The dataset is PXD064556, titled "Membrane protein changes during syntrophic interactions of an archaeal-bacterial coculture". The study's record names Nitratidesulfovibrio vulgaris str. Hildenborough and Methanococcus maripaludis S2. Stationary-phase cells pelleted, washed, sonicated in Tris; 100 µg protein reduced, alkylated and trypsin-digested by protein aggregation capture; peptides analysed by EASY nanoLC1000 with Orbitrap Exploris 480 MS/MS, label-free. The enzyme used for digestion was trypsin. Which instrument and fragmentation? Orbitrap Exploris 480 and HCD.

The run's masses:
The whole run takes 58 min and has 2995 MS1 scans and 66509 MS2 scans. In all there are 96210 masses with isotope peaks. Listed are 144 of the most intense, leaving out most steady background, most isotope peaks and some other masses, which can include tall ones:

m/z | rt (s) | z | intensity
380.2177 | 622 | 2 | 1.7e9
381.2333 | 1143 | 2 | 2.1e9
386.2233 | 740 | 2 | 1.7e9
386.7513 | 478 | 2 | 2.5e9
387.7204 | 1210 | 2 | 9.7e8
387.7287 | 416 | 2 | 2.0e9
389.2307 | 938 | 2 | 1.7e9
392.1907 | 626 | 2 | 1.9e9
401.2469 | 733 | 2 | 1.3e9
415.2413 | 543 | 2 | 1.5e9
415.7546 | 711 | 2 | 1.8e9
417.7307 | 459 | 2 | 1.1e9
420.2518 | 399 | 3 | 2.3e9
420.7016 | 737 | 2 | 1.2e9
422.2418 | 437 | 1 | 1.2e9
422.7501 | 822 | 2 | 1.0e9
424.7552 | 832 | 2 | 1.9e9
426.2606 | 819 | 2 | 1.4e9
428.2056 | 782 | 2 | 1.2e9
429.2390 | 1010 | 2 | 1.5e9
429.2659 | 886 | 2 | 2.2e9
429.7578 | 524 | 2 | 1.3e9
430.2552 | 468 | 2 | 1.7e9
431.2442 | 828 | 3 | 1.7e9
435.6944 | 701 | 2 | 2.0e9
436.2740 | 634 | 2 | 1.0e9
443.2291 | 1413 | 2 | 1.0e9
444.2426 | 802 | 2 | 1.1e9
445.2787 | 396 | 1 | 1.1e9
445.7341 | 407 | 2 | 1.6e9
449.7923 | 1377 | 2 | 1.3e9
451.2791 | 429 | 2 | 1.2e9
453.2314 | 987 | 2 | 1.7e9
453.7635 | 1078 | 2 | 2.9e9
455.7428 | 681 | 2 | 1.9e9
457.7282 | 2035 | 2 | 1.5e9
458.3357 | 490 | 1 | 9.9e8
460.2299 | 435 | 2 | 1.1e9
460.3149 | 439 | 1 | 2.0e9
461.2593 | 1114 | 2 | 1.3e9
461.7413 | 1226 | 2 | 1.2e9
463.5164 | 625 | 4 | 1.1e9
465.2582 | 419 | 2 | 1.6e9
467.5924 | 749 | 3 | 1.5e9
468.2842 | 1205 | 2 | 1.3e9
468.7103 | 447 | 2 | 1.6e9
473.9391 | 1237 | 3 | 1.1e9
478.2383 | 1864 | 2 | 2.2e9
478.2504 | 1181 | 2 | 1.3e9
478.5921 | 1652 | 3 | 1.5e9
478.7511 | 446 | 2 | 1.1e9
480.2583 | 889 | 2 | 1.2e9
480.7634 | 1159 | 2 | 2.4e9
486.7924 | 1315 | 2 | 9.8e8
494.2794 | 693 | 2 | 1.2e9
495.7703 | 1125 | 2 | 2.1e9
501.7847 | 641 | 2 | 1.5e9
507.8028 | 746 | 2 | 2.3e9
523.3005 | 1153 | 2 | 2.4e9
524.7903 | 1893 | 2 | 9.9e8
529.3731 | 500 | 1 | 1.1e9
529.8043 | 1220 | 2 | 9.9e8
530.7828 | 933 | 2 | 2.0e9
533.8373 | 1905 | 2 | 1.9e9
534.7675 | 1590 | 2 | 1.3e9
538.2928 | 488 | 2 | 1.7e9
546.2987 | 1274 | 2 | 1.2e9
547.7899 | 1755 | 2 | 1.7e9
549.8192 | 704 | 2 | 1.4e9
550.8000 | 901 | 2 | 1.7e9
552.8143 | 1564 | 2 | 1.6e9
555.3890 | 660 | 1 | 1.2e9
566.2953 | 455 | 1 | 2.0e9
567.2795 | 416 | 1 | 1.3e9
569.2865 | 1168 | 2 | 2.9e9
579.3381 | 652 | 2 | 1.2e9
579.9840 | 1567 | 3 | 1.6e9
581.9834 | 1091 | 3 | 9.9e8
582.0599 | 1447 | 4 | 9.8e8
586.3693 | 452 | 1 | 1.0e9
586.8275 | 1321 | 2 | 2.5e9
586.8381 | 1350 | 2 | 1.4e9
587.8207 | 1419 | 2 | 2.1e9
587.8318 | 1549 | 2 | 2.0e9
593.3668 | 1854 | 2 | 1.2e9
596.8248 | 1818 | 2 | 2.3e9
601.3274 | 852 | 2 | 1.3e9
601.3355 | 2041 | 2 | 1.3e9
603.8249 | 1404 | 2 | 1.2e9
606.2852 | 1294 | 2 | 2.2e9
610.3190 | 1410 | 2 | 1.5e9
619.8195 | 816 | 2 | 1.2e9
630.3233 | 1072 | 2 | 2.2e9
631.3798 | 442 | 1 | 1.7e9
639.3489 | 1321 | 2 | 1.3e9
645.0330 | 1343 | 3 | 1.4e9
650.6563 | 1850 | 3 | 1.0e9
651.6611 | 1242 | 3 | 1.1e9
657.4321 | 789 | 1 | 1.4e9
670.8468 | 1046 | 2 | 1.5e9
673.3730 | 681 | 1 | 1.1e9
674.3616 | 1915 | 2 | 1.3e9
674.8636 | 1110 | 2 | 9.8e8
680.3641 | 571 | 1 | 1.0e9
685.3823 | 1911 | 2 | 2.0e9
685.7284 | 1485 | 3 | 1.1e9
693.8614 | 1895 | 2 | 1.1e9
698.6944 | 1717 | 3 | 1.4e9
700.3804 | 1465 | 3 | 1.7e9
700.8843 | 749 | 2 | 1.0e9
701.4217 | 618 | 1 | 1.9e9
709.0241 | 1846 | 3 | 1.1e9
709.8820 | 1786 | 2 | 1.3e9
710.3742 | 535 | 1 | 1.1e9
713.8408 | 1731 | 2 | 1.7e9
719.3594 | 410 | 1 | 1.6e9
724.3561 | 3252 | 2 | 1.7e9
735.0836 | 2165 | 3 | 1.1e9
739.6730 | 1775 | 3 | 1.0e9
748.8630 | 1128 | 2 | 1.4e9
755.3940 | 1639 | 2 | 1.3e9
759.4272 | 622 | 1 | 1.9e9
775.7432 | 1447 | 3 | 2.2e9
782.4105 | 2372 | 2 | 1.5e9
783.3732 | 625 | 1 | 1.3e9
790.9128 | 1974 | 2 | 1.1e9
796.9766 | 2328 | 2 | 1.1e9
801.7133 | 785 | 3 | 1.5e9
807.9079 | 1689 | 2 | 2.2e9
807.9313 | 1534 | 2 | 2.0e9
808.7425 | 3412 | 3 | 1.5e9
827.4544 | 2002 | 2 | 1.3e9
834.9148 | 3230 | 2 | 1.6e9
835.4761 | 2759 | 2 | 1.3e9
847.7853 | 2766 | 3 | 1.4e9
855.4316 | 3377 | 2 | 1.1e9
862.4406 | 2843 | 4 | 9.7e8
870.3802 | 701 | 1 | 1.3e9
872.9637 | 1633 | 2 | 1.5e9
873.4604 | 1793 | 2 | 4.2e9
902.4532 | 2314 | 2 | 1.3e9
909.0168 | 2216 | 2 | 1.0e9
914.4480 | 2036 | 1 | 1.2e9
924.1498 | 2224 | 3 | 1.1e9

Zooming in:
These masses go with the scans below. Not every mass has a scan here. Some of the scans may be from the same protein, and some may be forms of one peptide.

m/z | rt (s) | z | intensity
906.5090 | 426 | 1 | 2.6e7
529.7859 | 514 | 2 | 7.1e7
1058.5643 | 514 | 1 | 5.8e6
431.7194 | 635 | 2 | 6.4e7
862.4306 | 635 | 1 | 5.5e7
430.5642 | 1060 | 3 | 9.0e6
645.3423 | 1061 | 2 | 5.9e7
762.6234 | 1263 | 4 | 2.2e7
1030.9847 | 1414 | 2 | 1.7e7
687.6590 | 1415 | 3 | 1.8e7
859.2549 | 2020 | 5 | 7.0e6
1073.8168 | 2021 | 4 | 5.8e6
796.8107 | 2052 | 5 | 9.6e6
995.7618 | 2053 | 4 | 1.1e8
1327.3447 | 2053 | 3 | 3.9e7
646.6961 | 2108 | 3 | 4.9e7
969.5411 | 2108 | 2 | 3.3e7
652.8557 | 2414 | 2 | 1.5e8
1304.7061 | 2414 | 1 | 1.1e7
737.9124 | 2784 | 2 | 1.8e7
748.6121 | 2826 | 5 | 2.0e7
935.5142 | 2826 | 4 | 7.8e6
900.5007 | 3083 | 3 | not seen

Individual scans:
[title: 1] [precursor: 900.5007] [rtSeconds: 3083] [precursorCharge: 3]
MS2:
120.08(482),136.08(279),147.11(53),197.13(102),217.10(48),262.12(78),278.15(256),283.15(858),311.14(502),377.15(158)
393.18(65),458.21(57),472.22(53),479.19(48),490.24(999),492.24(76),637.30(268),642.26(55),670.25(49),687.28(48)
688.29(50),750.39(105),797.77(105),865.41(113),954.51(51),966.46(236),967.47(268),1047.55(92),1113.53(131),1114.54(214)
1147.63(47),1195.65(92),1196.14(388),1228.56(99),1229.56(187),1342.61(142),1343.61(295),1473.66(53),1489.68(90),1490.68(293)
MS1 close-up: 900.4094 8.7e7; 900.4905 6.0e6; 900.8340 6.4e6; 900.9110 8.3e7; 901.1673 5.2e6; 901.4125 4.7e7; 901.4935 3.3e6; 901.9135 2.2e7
Fragment annotation:
- 120.08: immonium F
- 197.13: b2+
- 1195.65: y22++
Candidate peptides: {"VPIPTVSVVDFTAILERDATTEGLR": "uncertain"}
Apparently also in the isolation window: FYFNDFTDLFPDMK (2+, m/z 900.41): y1+ 147.11, y2+ 278.15, b2+ 311.14, y3+ 393.18, b3+ 458.21, y4+ 490.24, y5+ 637.30, b5+ 687.28, y7+ 865.41, y8+ 966.46, y9+ 1113.53, y10+ 1228.56, y11+ 1342.61

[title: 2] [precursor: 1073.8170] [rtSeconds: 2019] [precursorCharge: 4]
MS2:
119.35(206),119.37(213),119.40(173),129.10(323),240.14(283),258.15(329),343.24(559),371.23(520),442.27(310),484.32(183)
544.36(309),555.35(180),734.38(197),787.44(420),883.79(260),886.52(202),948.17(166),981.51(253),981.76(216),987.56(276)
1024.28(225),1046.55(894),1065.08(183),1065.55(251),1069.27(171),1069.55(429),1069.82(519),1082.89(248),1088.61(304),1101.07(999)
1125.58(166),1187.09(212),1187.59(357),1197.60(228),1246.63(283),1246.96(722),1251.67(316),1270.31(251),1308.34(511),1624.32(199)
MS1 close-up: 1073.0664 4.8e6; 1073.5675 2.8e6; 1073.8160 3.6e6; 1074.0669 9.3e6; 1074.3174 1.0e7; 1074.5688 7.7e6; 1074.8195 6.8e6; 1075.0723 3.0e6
Fragment annotation:
- 1101.07: y20++
- 1046.55: b20++
- 1246.96: y34+++ iso1
- 343.24: a4+
- 371.23: b4+
- 1069.55: precursor-NH3++++
- 787.44: y7+
- 1187.59: y22++ iso1
- 258.15: b3+
- 129.10: y1-H2O+
- 1251.67: y11+
- 544.36: y5+
- 1088.61: y10+
- 240.14: b3-H2O+
- 1246.63: y34+++
- 987.56: y9+
- 1270.31: y35+++
- 1082.89: y30+++
- 1197.60: y33+++
- 1187.09: y22++
- 886.52: y8+
- 734.38: y20+++
- 484.32: b5+
- 555.35: b6+
- 1125.58: y31+++
Candidate peptides: {"LSGILAFSEKPLVSSDFKGDPHSSIVEAEYTTVQDGRLAK": "probable"}

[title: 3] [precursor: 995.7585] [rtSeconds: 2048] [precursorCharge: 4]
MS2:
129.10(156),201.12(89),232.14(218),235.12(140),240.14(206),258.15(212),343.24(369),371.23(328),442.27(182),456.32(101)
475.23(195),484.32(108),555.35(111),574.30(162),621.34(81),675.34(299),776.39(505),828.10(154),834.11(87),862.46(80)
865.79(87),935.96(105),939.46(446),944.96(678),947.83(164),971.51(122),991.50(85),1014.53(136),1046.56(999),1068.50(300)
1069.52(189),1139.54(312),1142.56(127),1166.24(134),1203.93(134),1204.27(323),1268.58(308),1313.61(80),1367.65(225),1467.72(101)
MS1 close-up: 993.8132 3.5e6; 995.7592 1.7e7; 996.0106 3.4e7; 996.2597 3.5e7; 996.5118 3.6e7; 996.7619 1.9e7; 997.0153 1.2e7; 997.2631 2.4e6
Compared with scan 2, this peptide measures about 312.23 Da lighter. Shared peaks include scan 2's b3+, b4+, b5+, b6+ and b20++. Shifted by that mass, divided by the ion's charge: that scan's y8+ to 574.30 (y5+ here), y9+ to 675.34 (y6+ here), y20++ to 944.96 (y17++ here), y34+++ to 1142.56 (y31+++ here), y35+++ to 1166.24 (y32+++ here).
Fragment annotation:
- 1046.56: b20++
- 944.96: y17++
- 776.39: y7+
- 939.46: y8+
- 343.24: a4+
- 371.23: b4+
- 1204.27: y33+++ iso1
- 1139.54: y10+
- 1268.58: y11+
- 1068.50: y9+
- 675.34: y6+
- 1367.65: y12+
- 232.14: y2+
- 258.15: b3+
- 240.14: b3-H2O+
- 475.23: y4+
- 947.83: b27+++
- 574.30: y5+
- 235.12: int(PH)
- 1014.53: b29+++
- 1203.93: y33+++
- 1166.24: y32+++
- 1142.56: y31+++
- 971.51: b28+++
- 555.35: b6+
- 484.32: b5+
- 935.96: y17-H2O++
- 456.32: a5+
- 1467.72: y27++
- 201.12: b2+
- 834.11: b24+++
- 991.50: precursor-NH3++++
- 621.34: int(PHSSIV)
Candidate peptides: {"LSGILAFSEKPLVSSDFKGDPHSSIVEAEYTTVQDGR": "secure"}

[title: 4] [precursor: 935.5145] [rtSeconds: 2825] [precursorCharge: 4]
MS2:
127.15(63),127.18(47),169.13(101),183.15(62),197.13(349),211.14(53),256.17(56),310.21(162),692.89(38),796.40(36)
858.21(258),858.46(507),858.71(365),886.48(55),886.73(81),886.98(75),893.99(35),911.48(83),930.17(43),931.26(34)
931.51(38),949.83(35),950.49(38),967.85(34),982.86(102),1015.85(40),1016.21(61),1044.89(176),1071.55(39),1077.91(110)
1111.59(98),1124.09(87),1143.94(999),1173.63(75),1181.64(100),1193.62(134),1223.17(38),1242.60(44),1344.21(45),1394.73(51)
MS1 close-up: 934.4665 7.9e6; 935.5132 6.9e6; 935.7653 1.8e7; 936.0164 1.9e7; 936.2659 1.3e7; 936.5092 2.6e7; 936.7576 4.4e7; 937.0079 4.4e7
Fragment annotation:
- 1143.94: y32+++
- 858.46: y16++
- 197.13: b2+
- 858.21: y32++++
- 1044.89: y29+++
- 310.21: b3+
- 1077.91: y30+++
- 982.86: y27+++
- 169.13: a2+
- 1181.64: y33+++
- 1111.59: y31+++
- 911.48: y25+++
- 886.73: y33++++ iso1
- 886.98: y33++++ iso2
- 183.15: int(PI-CO)
- 886.48: y33++++
- 211.14: int(PI)
- 931.51: precursor-NH3++++ iso1
- 692.89: y13++
- 893.99: y17++
- 949.83: y26+++
- 931.26: precursor-NH3++++
Candidate peptides: {"VPIPTVSVVDFTAILERDATTEGLRADLKEAAQGR": "probable"}

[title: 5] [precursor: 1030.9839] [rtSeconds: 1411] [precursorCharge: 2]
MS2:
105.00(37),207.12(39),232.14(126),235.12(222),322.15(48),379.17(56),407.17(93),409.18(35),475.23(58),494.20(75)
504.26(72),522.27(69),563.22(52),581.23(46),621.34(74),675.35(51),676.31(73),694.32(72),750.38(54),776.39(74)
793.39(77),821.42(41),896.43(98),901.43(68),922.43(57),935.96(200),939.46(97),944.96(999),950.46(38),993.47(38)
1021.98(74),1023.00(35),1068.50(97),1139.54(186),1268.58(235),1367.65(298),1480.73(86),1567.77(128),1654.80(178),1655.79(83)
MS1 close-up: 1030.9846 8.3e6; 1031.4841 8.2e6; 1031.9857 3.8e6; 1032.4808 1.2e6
Against scan 3, this peptide measures about 1919.05 Da lighter. Recurring here: scan 3's y6+, y7+, y8+, y9+, y10+, y11+, y12+ and y17++.
Fragment annotation:
- 944.96: y17++
- 1367.65: y12+
- 1268.58: y11+
- 235.12: int(PH)
- 935.96: y17-H2O++
- 1139.54: y10+
- 1654.80: y15+
- 1567.77: y14+
- 232.14: y2+
- 896.43: y16++
- 939.46: y8+
- 1068.50: y9+
- 407.17: b4+
- 1480.73: y13+
- 793.39: b8+
- 494.20: b5+
- 1021.98: precursor-H2O++
- 776.39: y7+
- 621.34: int(PHSSIV)
- 676.31: b7-H2O+
- 694.32: b7+
- 522.27: int(PHSSI)
- 475.23: y4+
- 922.43: b9+
- 379.17: a4+
- 563.22: b6-H2O+
- 675.35: y6+
- 322.15: int(PHS)
- 581.23: b6+
- 207.12: int(PH-CO)
- 993.47: b10+
- 409.18: int(PHSS)
Candidate peptides: {"GDPHSSIVEAEYTTVQDGR": "secure"}

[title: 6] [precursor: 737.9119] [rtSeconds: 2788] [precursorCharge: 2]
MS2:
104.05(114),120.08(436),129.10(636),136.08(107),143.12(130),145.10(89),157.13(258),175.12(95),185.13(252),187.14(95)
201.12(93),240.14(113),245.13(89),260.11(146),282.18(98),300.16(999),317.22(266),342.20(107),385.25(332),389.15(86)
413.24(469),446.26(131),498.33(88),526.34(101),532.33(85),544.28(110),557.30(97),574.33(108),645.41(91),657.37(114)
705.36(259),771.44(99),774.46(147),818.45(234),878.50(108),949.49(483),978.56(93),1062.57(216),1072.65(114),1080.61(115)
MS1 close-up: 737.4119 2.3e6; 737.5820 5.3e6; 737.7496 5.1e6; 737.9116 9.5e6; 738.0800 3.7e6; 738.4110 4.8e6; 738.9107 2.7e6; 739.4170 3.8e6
Fragment annotation:
- 300.16: b3+
- 949.49: y8+
- 413.24: b4+
- 385.25: a4+
- 317.22: y3+
- 705.36: y6+
- 157.13: a2+
- 185.13: b2+
- 818.45: y7+
- 1062.57: y9+
- 260.11: int(MQ)
- 446.26: y4+
- 657.37: b6+
- 104.05: immonium M
- 574.33: y5+
- 342.20: int(DLI)
- 557.30: y5-NH3+
- 245.13: int(IM)
- 389.15: int(MQE)
Candidate peptides: {"LADLIMLMQEKGL": "secure"}

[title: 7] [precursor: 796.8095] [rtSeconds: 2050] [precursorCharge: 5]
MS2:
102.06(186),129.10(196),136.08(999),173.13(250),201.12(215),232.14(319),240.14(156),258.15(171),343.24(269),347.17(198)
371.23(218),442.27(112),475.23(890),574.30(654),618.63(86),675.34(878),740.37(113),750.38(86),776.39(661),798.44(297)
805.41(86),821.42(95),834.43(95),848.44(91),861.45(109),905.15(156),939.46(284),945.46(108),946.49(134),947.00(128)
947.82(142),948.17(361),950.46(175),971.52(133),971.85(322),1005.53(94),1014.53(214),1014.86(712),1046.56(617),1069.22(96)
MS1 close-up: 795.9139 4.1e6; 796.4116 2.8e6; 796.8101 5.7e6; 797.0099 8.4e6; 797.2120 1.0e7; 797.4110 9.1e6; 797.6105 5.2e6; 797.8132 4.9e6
Same neutral mass as scan 3, at another charge and at about the same time. Recurring here: that scan's b28+++, b29+++, y2+, y4+, y5+, y6+, y7+ and y8+.
Fragment annotation:
- 136.08: immonium Y
- 475.23: y4+
- 675.34: y6+
- 1014.86: b29+++ iso1
- 776.39: y7+
- 574.30: y5+
- 1046.56: b20++
- 971.85: b28+++ iso1
- 232.14: y2+
- 939.46: y8+
- 343.24: a4+
- 173.13: a2+
- 371.23: b4+
- 201.12: b2+
- 1014.53: b29+++
- 347.17: y3+
- 102.06: immonium E
- 258.15: b3+
- 240.14: b3-H2O+
- 971.52: b28+++
Candidate peptides: {"LSGILAFSEKPLVSSDFKGDPHSSIVEAEYTTVQDGR": "probable"}

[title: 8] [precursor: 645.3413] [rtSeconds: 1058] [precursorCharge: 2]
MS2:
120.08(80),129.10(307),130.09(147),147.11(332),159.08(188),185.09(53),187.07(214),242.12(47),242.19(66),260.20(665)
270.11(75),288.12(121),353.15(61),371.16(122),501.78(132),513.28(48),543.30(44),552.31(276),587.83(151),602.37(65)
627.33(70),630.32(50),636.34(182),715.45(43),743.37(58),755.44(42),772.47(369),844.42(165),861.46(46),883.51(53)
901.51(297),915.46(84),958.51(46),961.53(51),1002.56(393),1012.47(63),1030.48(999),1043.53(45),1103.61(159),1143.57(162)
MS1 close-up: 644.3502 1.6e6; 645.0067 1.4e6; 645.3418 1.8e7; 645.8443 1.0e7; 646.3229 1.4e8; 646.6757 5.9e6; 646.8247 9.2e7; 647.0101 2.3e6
Fragment annotation:
- 1030.48: b10+
- 260.20: y2+
- 1002.56: y9+
- 772.47: y7+
- 147.11: y1+
- 129.10: y1-H2O+
- 901.51: y8+
- 552.31: y10++
- 187.07: b2+
- 159.08: a2+
- 636.34: precursor-H2O++
- 844.42: b8+
- 1143.57: b11+
- 1103.61: y10+
- 587.83: y11++
- 130.09: y1-NH3+
- 501.78: y9++
- 371.16: b4-H2O+
- 288.12: b3+
- 915.46: b9+
- 270.11: b3-H2O+
- 242.19: y2-H2O+
- 602.37: y5+
- 1012.47: b10-H2O+
- 883.51: y8-H2O+
- 543.30: y10-H2O++
- 715.45: y6+
- 755.44: y7-NH3+
Candidate peptides: {"DATTEGLRADLK": "secure"}

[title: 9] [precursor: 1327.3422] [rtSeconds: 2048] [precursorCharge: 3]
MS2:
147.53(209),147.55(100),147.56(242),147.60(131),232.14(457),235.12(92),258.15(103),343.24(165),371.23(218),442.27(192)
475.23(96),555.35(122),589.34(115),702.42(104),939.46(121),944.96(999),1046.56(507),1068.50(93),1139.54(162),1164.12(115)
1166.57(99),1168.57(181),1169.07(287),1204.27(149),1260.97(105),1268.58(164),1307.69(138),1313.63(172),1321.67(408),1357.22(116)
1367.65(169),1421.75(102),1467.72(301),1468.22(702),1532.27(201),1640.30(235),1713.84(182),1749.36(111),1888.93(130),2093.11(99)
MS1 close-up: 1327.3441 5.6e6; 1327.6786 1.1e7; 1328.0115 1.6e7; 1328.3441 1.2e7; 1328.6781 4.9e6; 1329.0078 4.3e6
The same neutral mass as scan 3, in a different charge state and at about the same time. Recurring here: that scan's y4+, y8+, y9+, y10+, y11+, y12+, y17++ and y27++.
Fragment annotation:
- 944.96: y17++
- 1468.22: y27++ iso1
- 1046.56: b20++
- 232.14: y2+
- 1321.67: precursor-NH3+++
- 1467.72: y27++
- 1169.07: y21++ iso1
- 371.23: b4+
- 1168.57: y21++
- 1367.65: y12+
- 343.24: a4+
- 1268.58: y11+
- 1139.54: y10+
- 1888.93: y17+
- 555.35: b6+
- 939.46: y8+
- 702.42: b7+
- 258.15: b3+
- 475.23: y4+
- 1068.50: y9+
- 235.12: int(PH)
Candidate peptides: {"LSGILAFSEKPLVSSDFKGDPHSSIVEAEYTTVQDGR": "probable"}

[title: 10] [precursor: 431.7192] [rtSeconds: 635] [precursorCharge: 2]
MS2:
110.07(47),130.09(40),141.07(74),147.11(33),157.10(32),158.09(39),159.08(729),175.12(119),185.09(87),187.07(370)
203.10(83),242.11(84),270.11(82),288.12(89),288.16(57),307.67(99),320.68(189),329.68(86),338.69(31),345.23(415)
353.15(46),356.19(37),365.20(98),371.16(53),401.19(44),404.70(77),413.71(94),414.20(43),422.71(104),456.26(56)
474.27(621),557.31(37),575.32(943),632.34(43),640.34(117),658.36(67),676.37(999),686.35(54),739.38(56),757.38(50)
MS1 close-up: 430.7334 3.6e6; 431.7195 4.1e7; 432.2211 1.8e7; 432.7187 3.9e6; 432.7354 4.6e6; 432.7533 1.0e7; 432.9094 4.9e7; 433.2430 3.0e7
Compared with scan 8, the neutral mass is about 427.24 Da lighter. Recurring here: that scan's b2+ and b3+. Moved by the same mass, divided by the ion's charge: scan 8's y7+ to 345.23 (y3+ here), y8+ to 474.27 (y4+ here), y9+ to 575.32 (y5+ here), y9++ to 288.16 (y5++ here), y10+ to 676.37 (y6+ here).
Fragment annotation:
- 676.37: y6+
- 575.32: y5+
- 159.08: a2+
- 474.27: y4+
- 345.23: y3+
- 187.07: b2+
- 422.71: precursor-H2O++
- 365.20: y7-H2O++
- 288.12: b3+
- 185.09: int(TT-H2O)
- 329.68: y6-H2O++
- 203.10: int(TT)
- 270.11: b3-H2O+
- 658.36: y6-H2O+
- 288.16: y5++
- 456.26: y4-H2O+
- 371.16: b4-H2O+
- 158.09: y1-NH3+
- 557.31: y5-H2O+
- 338.69: y6++
Candidate peptides: {"DATTEGLR": "secure"}

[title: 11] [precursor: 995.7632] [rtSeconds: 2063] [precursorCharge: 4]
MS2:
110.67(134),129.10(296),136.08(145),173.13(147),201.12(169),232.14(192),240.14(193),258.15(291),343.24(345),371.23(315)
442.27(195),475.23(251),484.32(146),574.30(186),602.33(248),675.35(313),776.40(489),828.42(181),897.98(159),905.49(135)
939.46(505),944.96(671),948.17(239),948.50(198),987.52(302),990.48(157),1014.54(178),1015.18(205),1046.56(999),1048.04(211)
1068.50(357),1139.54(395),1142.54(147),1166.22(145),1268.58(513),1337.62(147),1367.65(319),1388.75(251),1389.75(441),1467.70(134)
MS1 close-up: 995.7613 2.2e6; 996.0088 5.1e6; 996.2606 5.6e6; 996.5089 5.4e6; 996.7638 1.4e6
The same neutral mass as scan 7, in a different charge state and at about the same time. Shared peaks include scan 7's b4+, b20++, y2+, y4+, y5+, y6+, y7+ and y8+.
Fragment annotation:
- 1046.56: b20++
- 944.96: y17++
- 1268.58: y11+
- 939.46: y8+
- 776.40: y7+
- 1139.54: y10+
- 1068.50: y9+
- 343.24: a4+
- 1367.65: y12+
- 371.23: b4+
- 675.35: y6+
- 258.15: b3+
- 475.23: y4+
- 240.14: b3-H2O+
- 232.14: y2+
- 574.30: y5+
- 201.12: b2+
- 173.13: a2+
- 484.32: b5+
- 136.08: immonium Y
Candidate peptides: {"LSGILAFSEKPLVSSDFKGDPHSSIVEAEYTTVQDGR": "probable"}

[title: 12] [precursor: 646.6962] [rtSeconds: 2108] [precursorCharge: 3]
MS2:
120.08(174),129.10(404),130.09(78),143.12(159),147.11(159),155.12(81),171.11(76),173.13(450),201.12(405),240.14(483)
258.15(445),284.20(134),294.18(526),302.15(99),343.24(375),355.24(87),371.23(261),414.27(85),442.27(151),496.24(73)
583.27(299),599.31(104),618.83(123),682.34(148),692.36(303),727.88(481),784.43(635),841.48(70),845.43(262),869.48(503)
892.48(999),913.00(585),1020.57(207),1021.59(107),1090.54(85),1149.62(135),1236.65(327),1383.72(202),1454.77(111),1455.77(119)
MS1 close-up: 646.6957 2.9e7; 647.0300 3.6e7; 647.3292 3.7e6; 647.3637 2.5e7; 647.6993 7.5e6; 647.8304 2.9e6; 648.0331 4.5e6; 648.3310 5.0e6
Against scan 3, the neutral mass is about 2041.94 Da lighter. The peaks in common include scan 3's b2+, b3+ and b4+.
Fragment annotation:
- 892.48: y8+
- 784.43: y14++
- 913.00: y17++
- 294.18: y2+
- 869.48: y16++
- 240.14: b3-H2O+
- 727.88: y13++
- 173.13: a2+
- 258.15: b3+
- 201.12: b2+
- 129.10: y1-H2O+
- 343.24: a4+
- 1236.65: y11+
- 692.36: y12++
- 583.27: y5+
- 371.23: b4+
- 1020.57: y9+
- 1383.72: y12+
- 120.08: immonium F
- 143.12: int(GI-CO)
- 147.11: y1+
- 682.34: y6+
- 1149.62: y10+
- 284.20: int(GIL)
- 618.83: y11++
- 1455.77: y13+ iso1
- 1454.77: y13+
- 599.31: int(PLVSSD)
- 355.24: int(GILA)
- 130.09: y1-NH3+
- 171.11: int(GI)
- 496.24: y4+
Candidate peptides: {"LSGILAFSEKPLVSSDFK": "secure"}

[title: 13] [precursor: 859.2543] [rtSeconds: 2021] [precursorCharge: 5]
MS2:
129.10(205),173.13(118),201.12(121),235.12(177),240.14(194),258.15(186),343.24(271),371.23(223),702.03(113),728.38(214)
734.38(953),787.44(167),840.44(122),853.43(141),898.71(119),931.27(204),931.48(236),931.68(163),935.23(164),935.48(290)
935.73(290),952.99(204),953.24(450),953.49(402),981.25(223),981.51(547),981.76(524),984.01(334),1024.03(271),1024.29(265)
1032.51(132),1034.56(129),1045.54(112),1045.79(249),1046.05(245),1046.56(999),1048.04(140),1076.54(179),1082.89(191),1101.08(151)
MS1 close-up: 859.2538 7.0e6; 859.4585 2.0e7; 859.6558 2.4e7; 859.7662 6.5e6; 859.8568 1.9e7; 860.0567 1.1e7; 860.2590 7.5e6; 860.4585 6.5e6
Same neutral mass as scan 2, at another charge and at about the same time. Recurring here: scan 2's b3+, b4+, b20++, y7+, y20++, y20+++ and y30+++.
Fragment annotation:
- 1046.56: b20++
- 734.38: y20+++
- 984.01: y18++
- 343.24: a4+
- 371.23: b4+
- 129.10: y1-H2O+
- 240.14: b3-H2O+
- 1082.89: y30+++
- 258.15: b3+
- 787.44: y7+
- 1101.08: y20++
- 840.44: y15++
- 201.12: b2+
- 173.13: a2+
- 702.03: y19+++
Candidate peptides: {"LSGILAFSEKPLVSSDFKGDPHSSIVEAEYTTVQDGRLAK": "uncertain"}

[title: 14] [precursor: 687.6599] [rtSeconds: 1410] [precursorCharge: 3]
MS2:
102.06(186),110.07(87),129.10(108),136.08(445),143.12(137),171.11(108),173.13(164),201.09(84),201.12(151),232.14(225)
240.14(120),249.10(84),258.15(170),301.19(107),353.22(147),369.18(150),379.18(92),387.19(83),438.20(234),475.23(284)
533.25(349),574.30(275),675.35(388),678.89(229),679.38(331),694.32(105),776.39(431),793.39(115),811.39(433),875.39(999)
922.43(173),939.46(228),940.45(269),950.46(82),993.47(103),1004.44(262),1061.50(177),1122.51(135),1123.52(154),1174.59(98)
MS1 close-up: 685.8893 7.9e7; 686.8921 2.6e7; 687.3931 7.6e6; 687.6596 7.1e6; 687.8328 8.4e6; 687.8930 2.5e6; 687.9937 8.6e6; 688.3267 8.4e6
Same neutral mass as scan 5, in a different charge state and at about the same time. Shared peaks include scan 5's b8+, b9+, b10+, y2+, y4+, y6+, y7+ and y8+.
Fragment annotation:
- 136.08: immonium Y
- 776.39: y7+
- 675.35: y6+
- 475.23: y4+
- 574.30: y5+
- 939.46: y8+
- 232.14: y2+
- 102.06: immonium E
- 922.43: b9+
- 1123.52: b11+ iso1
- 1122.51: b11+
- 793.39: b8+
- 694.32: b7+
- 993.47: b10+
- 110.07: immonium H
Candidate peptides: {"GDPHSSIVEAEYTTVQDGR": "secure"}
Apparently also in the isolation window: GISIEPNMPGM(ox)GR (2+, m/z 687.83): b2+ 171.11, b3+ 258.15, y3+ 379.18, y5+ 533.25, y8+ 875.39, y9+ 1004.44

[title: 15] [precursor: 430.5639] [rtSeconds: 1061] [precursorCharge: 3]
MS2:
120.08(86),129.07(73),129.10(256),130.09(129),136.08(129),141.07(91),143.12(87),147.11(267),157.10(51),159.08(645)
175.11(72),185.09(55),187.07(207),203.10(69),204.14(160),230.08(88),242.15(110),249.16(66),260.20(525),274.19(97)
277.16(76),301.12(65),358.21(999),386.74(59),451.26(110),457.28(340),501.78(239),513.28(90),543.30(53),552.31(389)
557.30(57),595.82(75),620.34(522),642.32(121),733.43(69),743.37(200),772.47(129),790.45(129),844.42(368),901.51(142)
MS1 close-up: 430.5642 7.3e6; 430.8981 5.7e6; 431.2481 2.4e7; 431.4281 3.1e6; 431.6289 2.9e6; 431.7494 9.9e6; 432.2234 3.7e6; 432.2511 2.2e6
The same neutral mass as scan 8, at another charge and at about the same time. Shared peaks include scan 8's b2+, b8+, y1+, y2+, y7+, y8+, y9++ and y10++.
Fragment annotation:
- 159.08: a2+
- 260.20: y2+
- 552.31: y10++
- 844.42: b8+
- 147.11: y1+
- 129.10: y1-H2O+
- 501.78: y9++
- 187.07: b2+
- 901.51: y8+
- 772.47: y7+
- 130.09: y1-NH3+
- 451.26: y8++
- 203.10: int(TT)
- 386.74: y7++
- 185.09: int(TT-H2O)
- 543.30: y10-H2O++
Candidate peptides: {"DATTEGLRADLK": "secure"}
Apparently also in the isolation window: AGLYVPGGK (2+, m/z 431.25): b2+ 129.07, y2+ 204.14, b3+ 242.15, y4+ 358.21, y5+ 457.28, y6+ 620.34, y7+ 733.43, y8+ 790.45

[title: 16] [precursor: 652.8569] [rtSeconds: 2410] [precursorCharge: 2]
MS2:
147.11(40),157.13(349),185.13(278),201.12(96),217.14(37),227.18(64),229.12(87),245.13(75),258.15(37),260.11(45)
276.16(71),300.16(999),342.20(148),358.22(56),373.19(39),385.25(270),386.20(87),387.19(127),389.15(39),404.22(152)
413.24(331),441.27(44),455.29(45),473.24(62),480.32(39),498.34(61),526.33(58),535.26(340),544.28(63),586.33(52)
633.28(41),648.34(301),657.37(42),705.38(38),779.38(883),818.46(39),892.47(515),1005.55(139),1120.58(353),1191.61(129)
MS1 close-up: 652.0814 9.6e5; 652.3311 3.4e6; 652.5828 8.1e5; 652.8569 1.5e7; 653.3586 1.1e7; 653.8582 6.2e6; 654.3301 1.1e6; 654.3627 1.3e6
Compared with scan 6, this peptide measures about 170.11 Da lighter. Recurring here: that scan's b2+, b3+, b4+ and b6+. Shifted by that mass: scan 6's y3+ to 147.11 (y1+ here), y4+ to 276.16 (y2+ here), y5+ to 404.22 (y3+ here), y6+ to 535.26 (y4+ here), y7+ to 648.34 (y5+ here).
Fragment annotation:
- 300.16: b3+
- 779.38: y6+
- 892.47: y7+
- 1120.58: y9+
- 157.13: a2+
- 535.26: y4+
- 413.24: b4+
- 648.34: y5+
- 185.13: b2+
- 385.25: a4+
- 404.22: y3+
- 342.20: int(DLI)
- 1005.55: y8+
- 1191.61: y10+
- 387.19: y3-NH3+
- 201.12: int(DL-CO)
- 229.12: int(DL)
- 245.13: int(IM)
- 276.16: y2+
- 227.18: int(LI)
- 473.24: int(DLIM)
- 358.22: int(LIM)
- 260.11: int(MQ)
- 657.37: b6+
- 147.11: y1+
- 373.19: int(LMQ)
- 389.15: int(MQE)
- 258.15: y2-H2O+
- 217.14: int(IM-CO)
Candidate peptides: {"LADLIMLMQEK": "secure"}

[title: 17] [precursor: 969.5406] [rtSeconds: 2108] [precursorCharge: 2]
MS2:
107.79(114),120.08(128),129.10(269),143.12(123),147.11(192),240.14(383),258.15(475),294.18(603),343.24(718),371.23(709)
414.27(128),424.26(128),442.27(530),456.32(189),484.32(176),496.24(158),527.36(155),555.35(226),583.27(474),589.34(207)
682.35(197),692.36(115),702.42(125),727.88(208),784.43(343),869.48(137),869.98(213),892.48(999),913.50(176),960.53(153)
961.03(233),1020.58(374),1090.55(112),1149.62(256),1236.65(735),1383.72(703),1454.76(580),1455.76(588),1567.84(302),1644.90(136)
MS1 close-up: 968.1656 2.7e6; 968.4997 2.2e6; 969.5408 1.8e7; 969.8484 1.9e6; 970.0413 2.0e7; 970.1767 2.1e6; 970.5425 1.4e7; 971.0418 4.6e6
Same neutral mass as scan 12, at another charge and at about the same time. Shared peaks include scan 12's y10+, y11+, y12+, y12++, y13+, y13++, y14++ and y16++.
Fragment annotation:
- 892.48: y8+
- 1236.65: y11+
- 343.24: a4+
- 371.23: b4+
- 1383.72: y12+
- 294.18: y2+
- 1455.76: y13+ iso1
- 1454.76: y13+
- 258.15: b3+
- 583.27: y5+
- 240.14: b3-H2O+
- 1020.58: y9+
- 784.43: y14++
- 1567.84: y14+
- 129.10: y1-H2O+
- 1149.62: y10+
- 961.03: precursor-H2O++ iso1
- 555.35: b6+
- 869.98: y16++ iso1
- 727.88: y13++
- 682.35: y6+
- 147.11: y1+
- 456.32: a5+
- 484.32: b5+
- 496.24: y4+
- 527.36: a6+
- 960.53: precursor-H2O++
- 869.48: y16++
- 1644.90: b16+
- 120.08: immonium F
- 702.42: b7+
- 692.36: y12++
Candidate peptides: {"LSGILAFSEKPLVSSDFK": "secure"}

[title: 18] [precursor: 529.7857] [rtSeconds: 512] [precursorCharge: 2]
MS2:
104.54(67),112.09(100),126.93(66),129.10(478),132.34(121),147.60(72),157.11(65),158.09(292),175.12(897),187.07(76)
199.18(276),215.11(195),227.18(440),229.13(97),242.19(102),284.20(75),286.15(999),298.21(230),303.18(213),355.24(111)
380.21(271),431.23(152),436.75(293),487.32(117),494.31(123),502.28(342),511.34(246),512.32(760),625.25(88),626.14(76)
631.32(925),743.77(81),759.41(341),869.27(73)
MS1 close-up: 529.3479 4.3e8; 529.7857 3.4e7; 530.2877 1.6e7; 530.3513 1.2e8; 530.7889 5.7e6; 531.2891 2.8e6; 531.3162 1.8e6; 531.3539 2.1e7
Fragment annotation:
- 631.32: y6+
- 175.12: y1+
- 502.28: y5+
- 759.41: y7+
- 436.75: y8++
- 158.09: y1-NH3+
- 380.21: y7++
- 215.11: y2-NH3+
- 431.23: y4+
- 242.19: int(LK)
- 112.09: immonium R-NH3
- 187.07: b2+
- 157.11: y1-H2O+
Candidate peptides: {"ADLKEAAQGR": "probable"}

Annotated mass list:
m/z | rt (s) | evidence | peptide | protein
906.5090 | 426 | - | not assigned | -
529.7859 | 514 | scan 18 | ADLKEAAQGR | gap-1
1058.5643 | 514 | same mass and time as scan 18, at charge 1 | ADLKEAAQGR | gap-1
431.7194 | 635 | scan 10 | DATTEGLR | gap-1
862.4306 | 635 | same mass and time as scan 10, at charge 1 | DATTEGLR | gap-1
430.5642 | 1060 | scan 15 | DATTEGLRADLK | gap-1
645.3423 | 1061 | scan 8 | DATTEGLRADLK | gap-1
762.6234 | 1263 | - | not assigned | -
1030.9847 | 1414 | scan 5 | GDPHSSIVEAEYTTVQDGR | gap-1
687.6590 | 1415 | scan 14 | GDPHSSIVEAEYTTVQDGR | gap-1
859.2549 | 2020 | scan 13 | LSGILAFSEKPLVSSDFKGDPHSSIVEAEYTTVQDGRLAK (uncertain) | gap-1, if the peptide is right
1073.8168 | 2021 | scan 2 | LSGILAFSEKPLVSSDFKGDPHSSIVEAEYTTVQDGRLAK | gap-1
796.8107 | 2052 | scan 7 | LSGILAFSEKPLVSSDFKGDPHSSIVEAEYTTVQDGR | gap-1
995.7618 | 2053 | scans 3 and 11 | LSGILAFSEKPLVSSDFKGDPHSSIVEAEYTTVQDGR | gap-1
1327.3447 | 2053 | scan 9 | LSGILAFSEKPLVSSDFKGDPHSSIVEAEYTTVQDGR | gap-1
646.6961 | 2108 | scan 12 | LSGILAFSEKPLVSSDFK | gap-1
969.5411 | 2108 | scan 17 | LSGILAFSEKPLVSSDFK | gap-1
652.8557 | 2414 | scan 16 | LADLIMLMQEK | gap-1
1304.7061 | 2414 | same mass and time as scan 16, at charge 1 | LADLIMLMQEK | gap-1
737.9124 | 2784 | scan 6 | LADLIMLMQEKGL | gap-1
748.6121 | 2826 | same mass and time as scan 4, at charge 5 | VPIPTVSVVDFTAILERDATTEGLRADLKEAAQGR | gap-1
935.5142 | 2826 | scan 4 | VPIPTVSVVDFTAILERDATTEGLRADLKEAAQGR | gap-1
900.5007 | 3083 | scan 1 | VPIPTVSVVDFTAILERDATTEGLR (uncertain) | gap-1, if the peptide is right

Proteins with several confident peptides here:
- Scans 2, 3, 4, 5, 6, 7, 8, 9, 10, 11, 12, 14, 15, 16, 17 and 18: 10 peptides of Glyceraldehyde-3-phosphate dehydrogenase (gap-1, Q72EL3, Nitratidesulfovibrio vulgaris). These scans cover residues 237-311 and 326-338 of its 338 residues. Scans 1 and 13 may belong here too.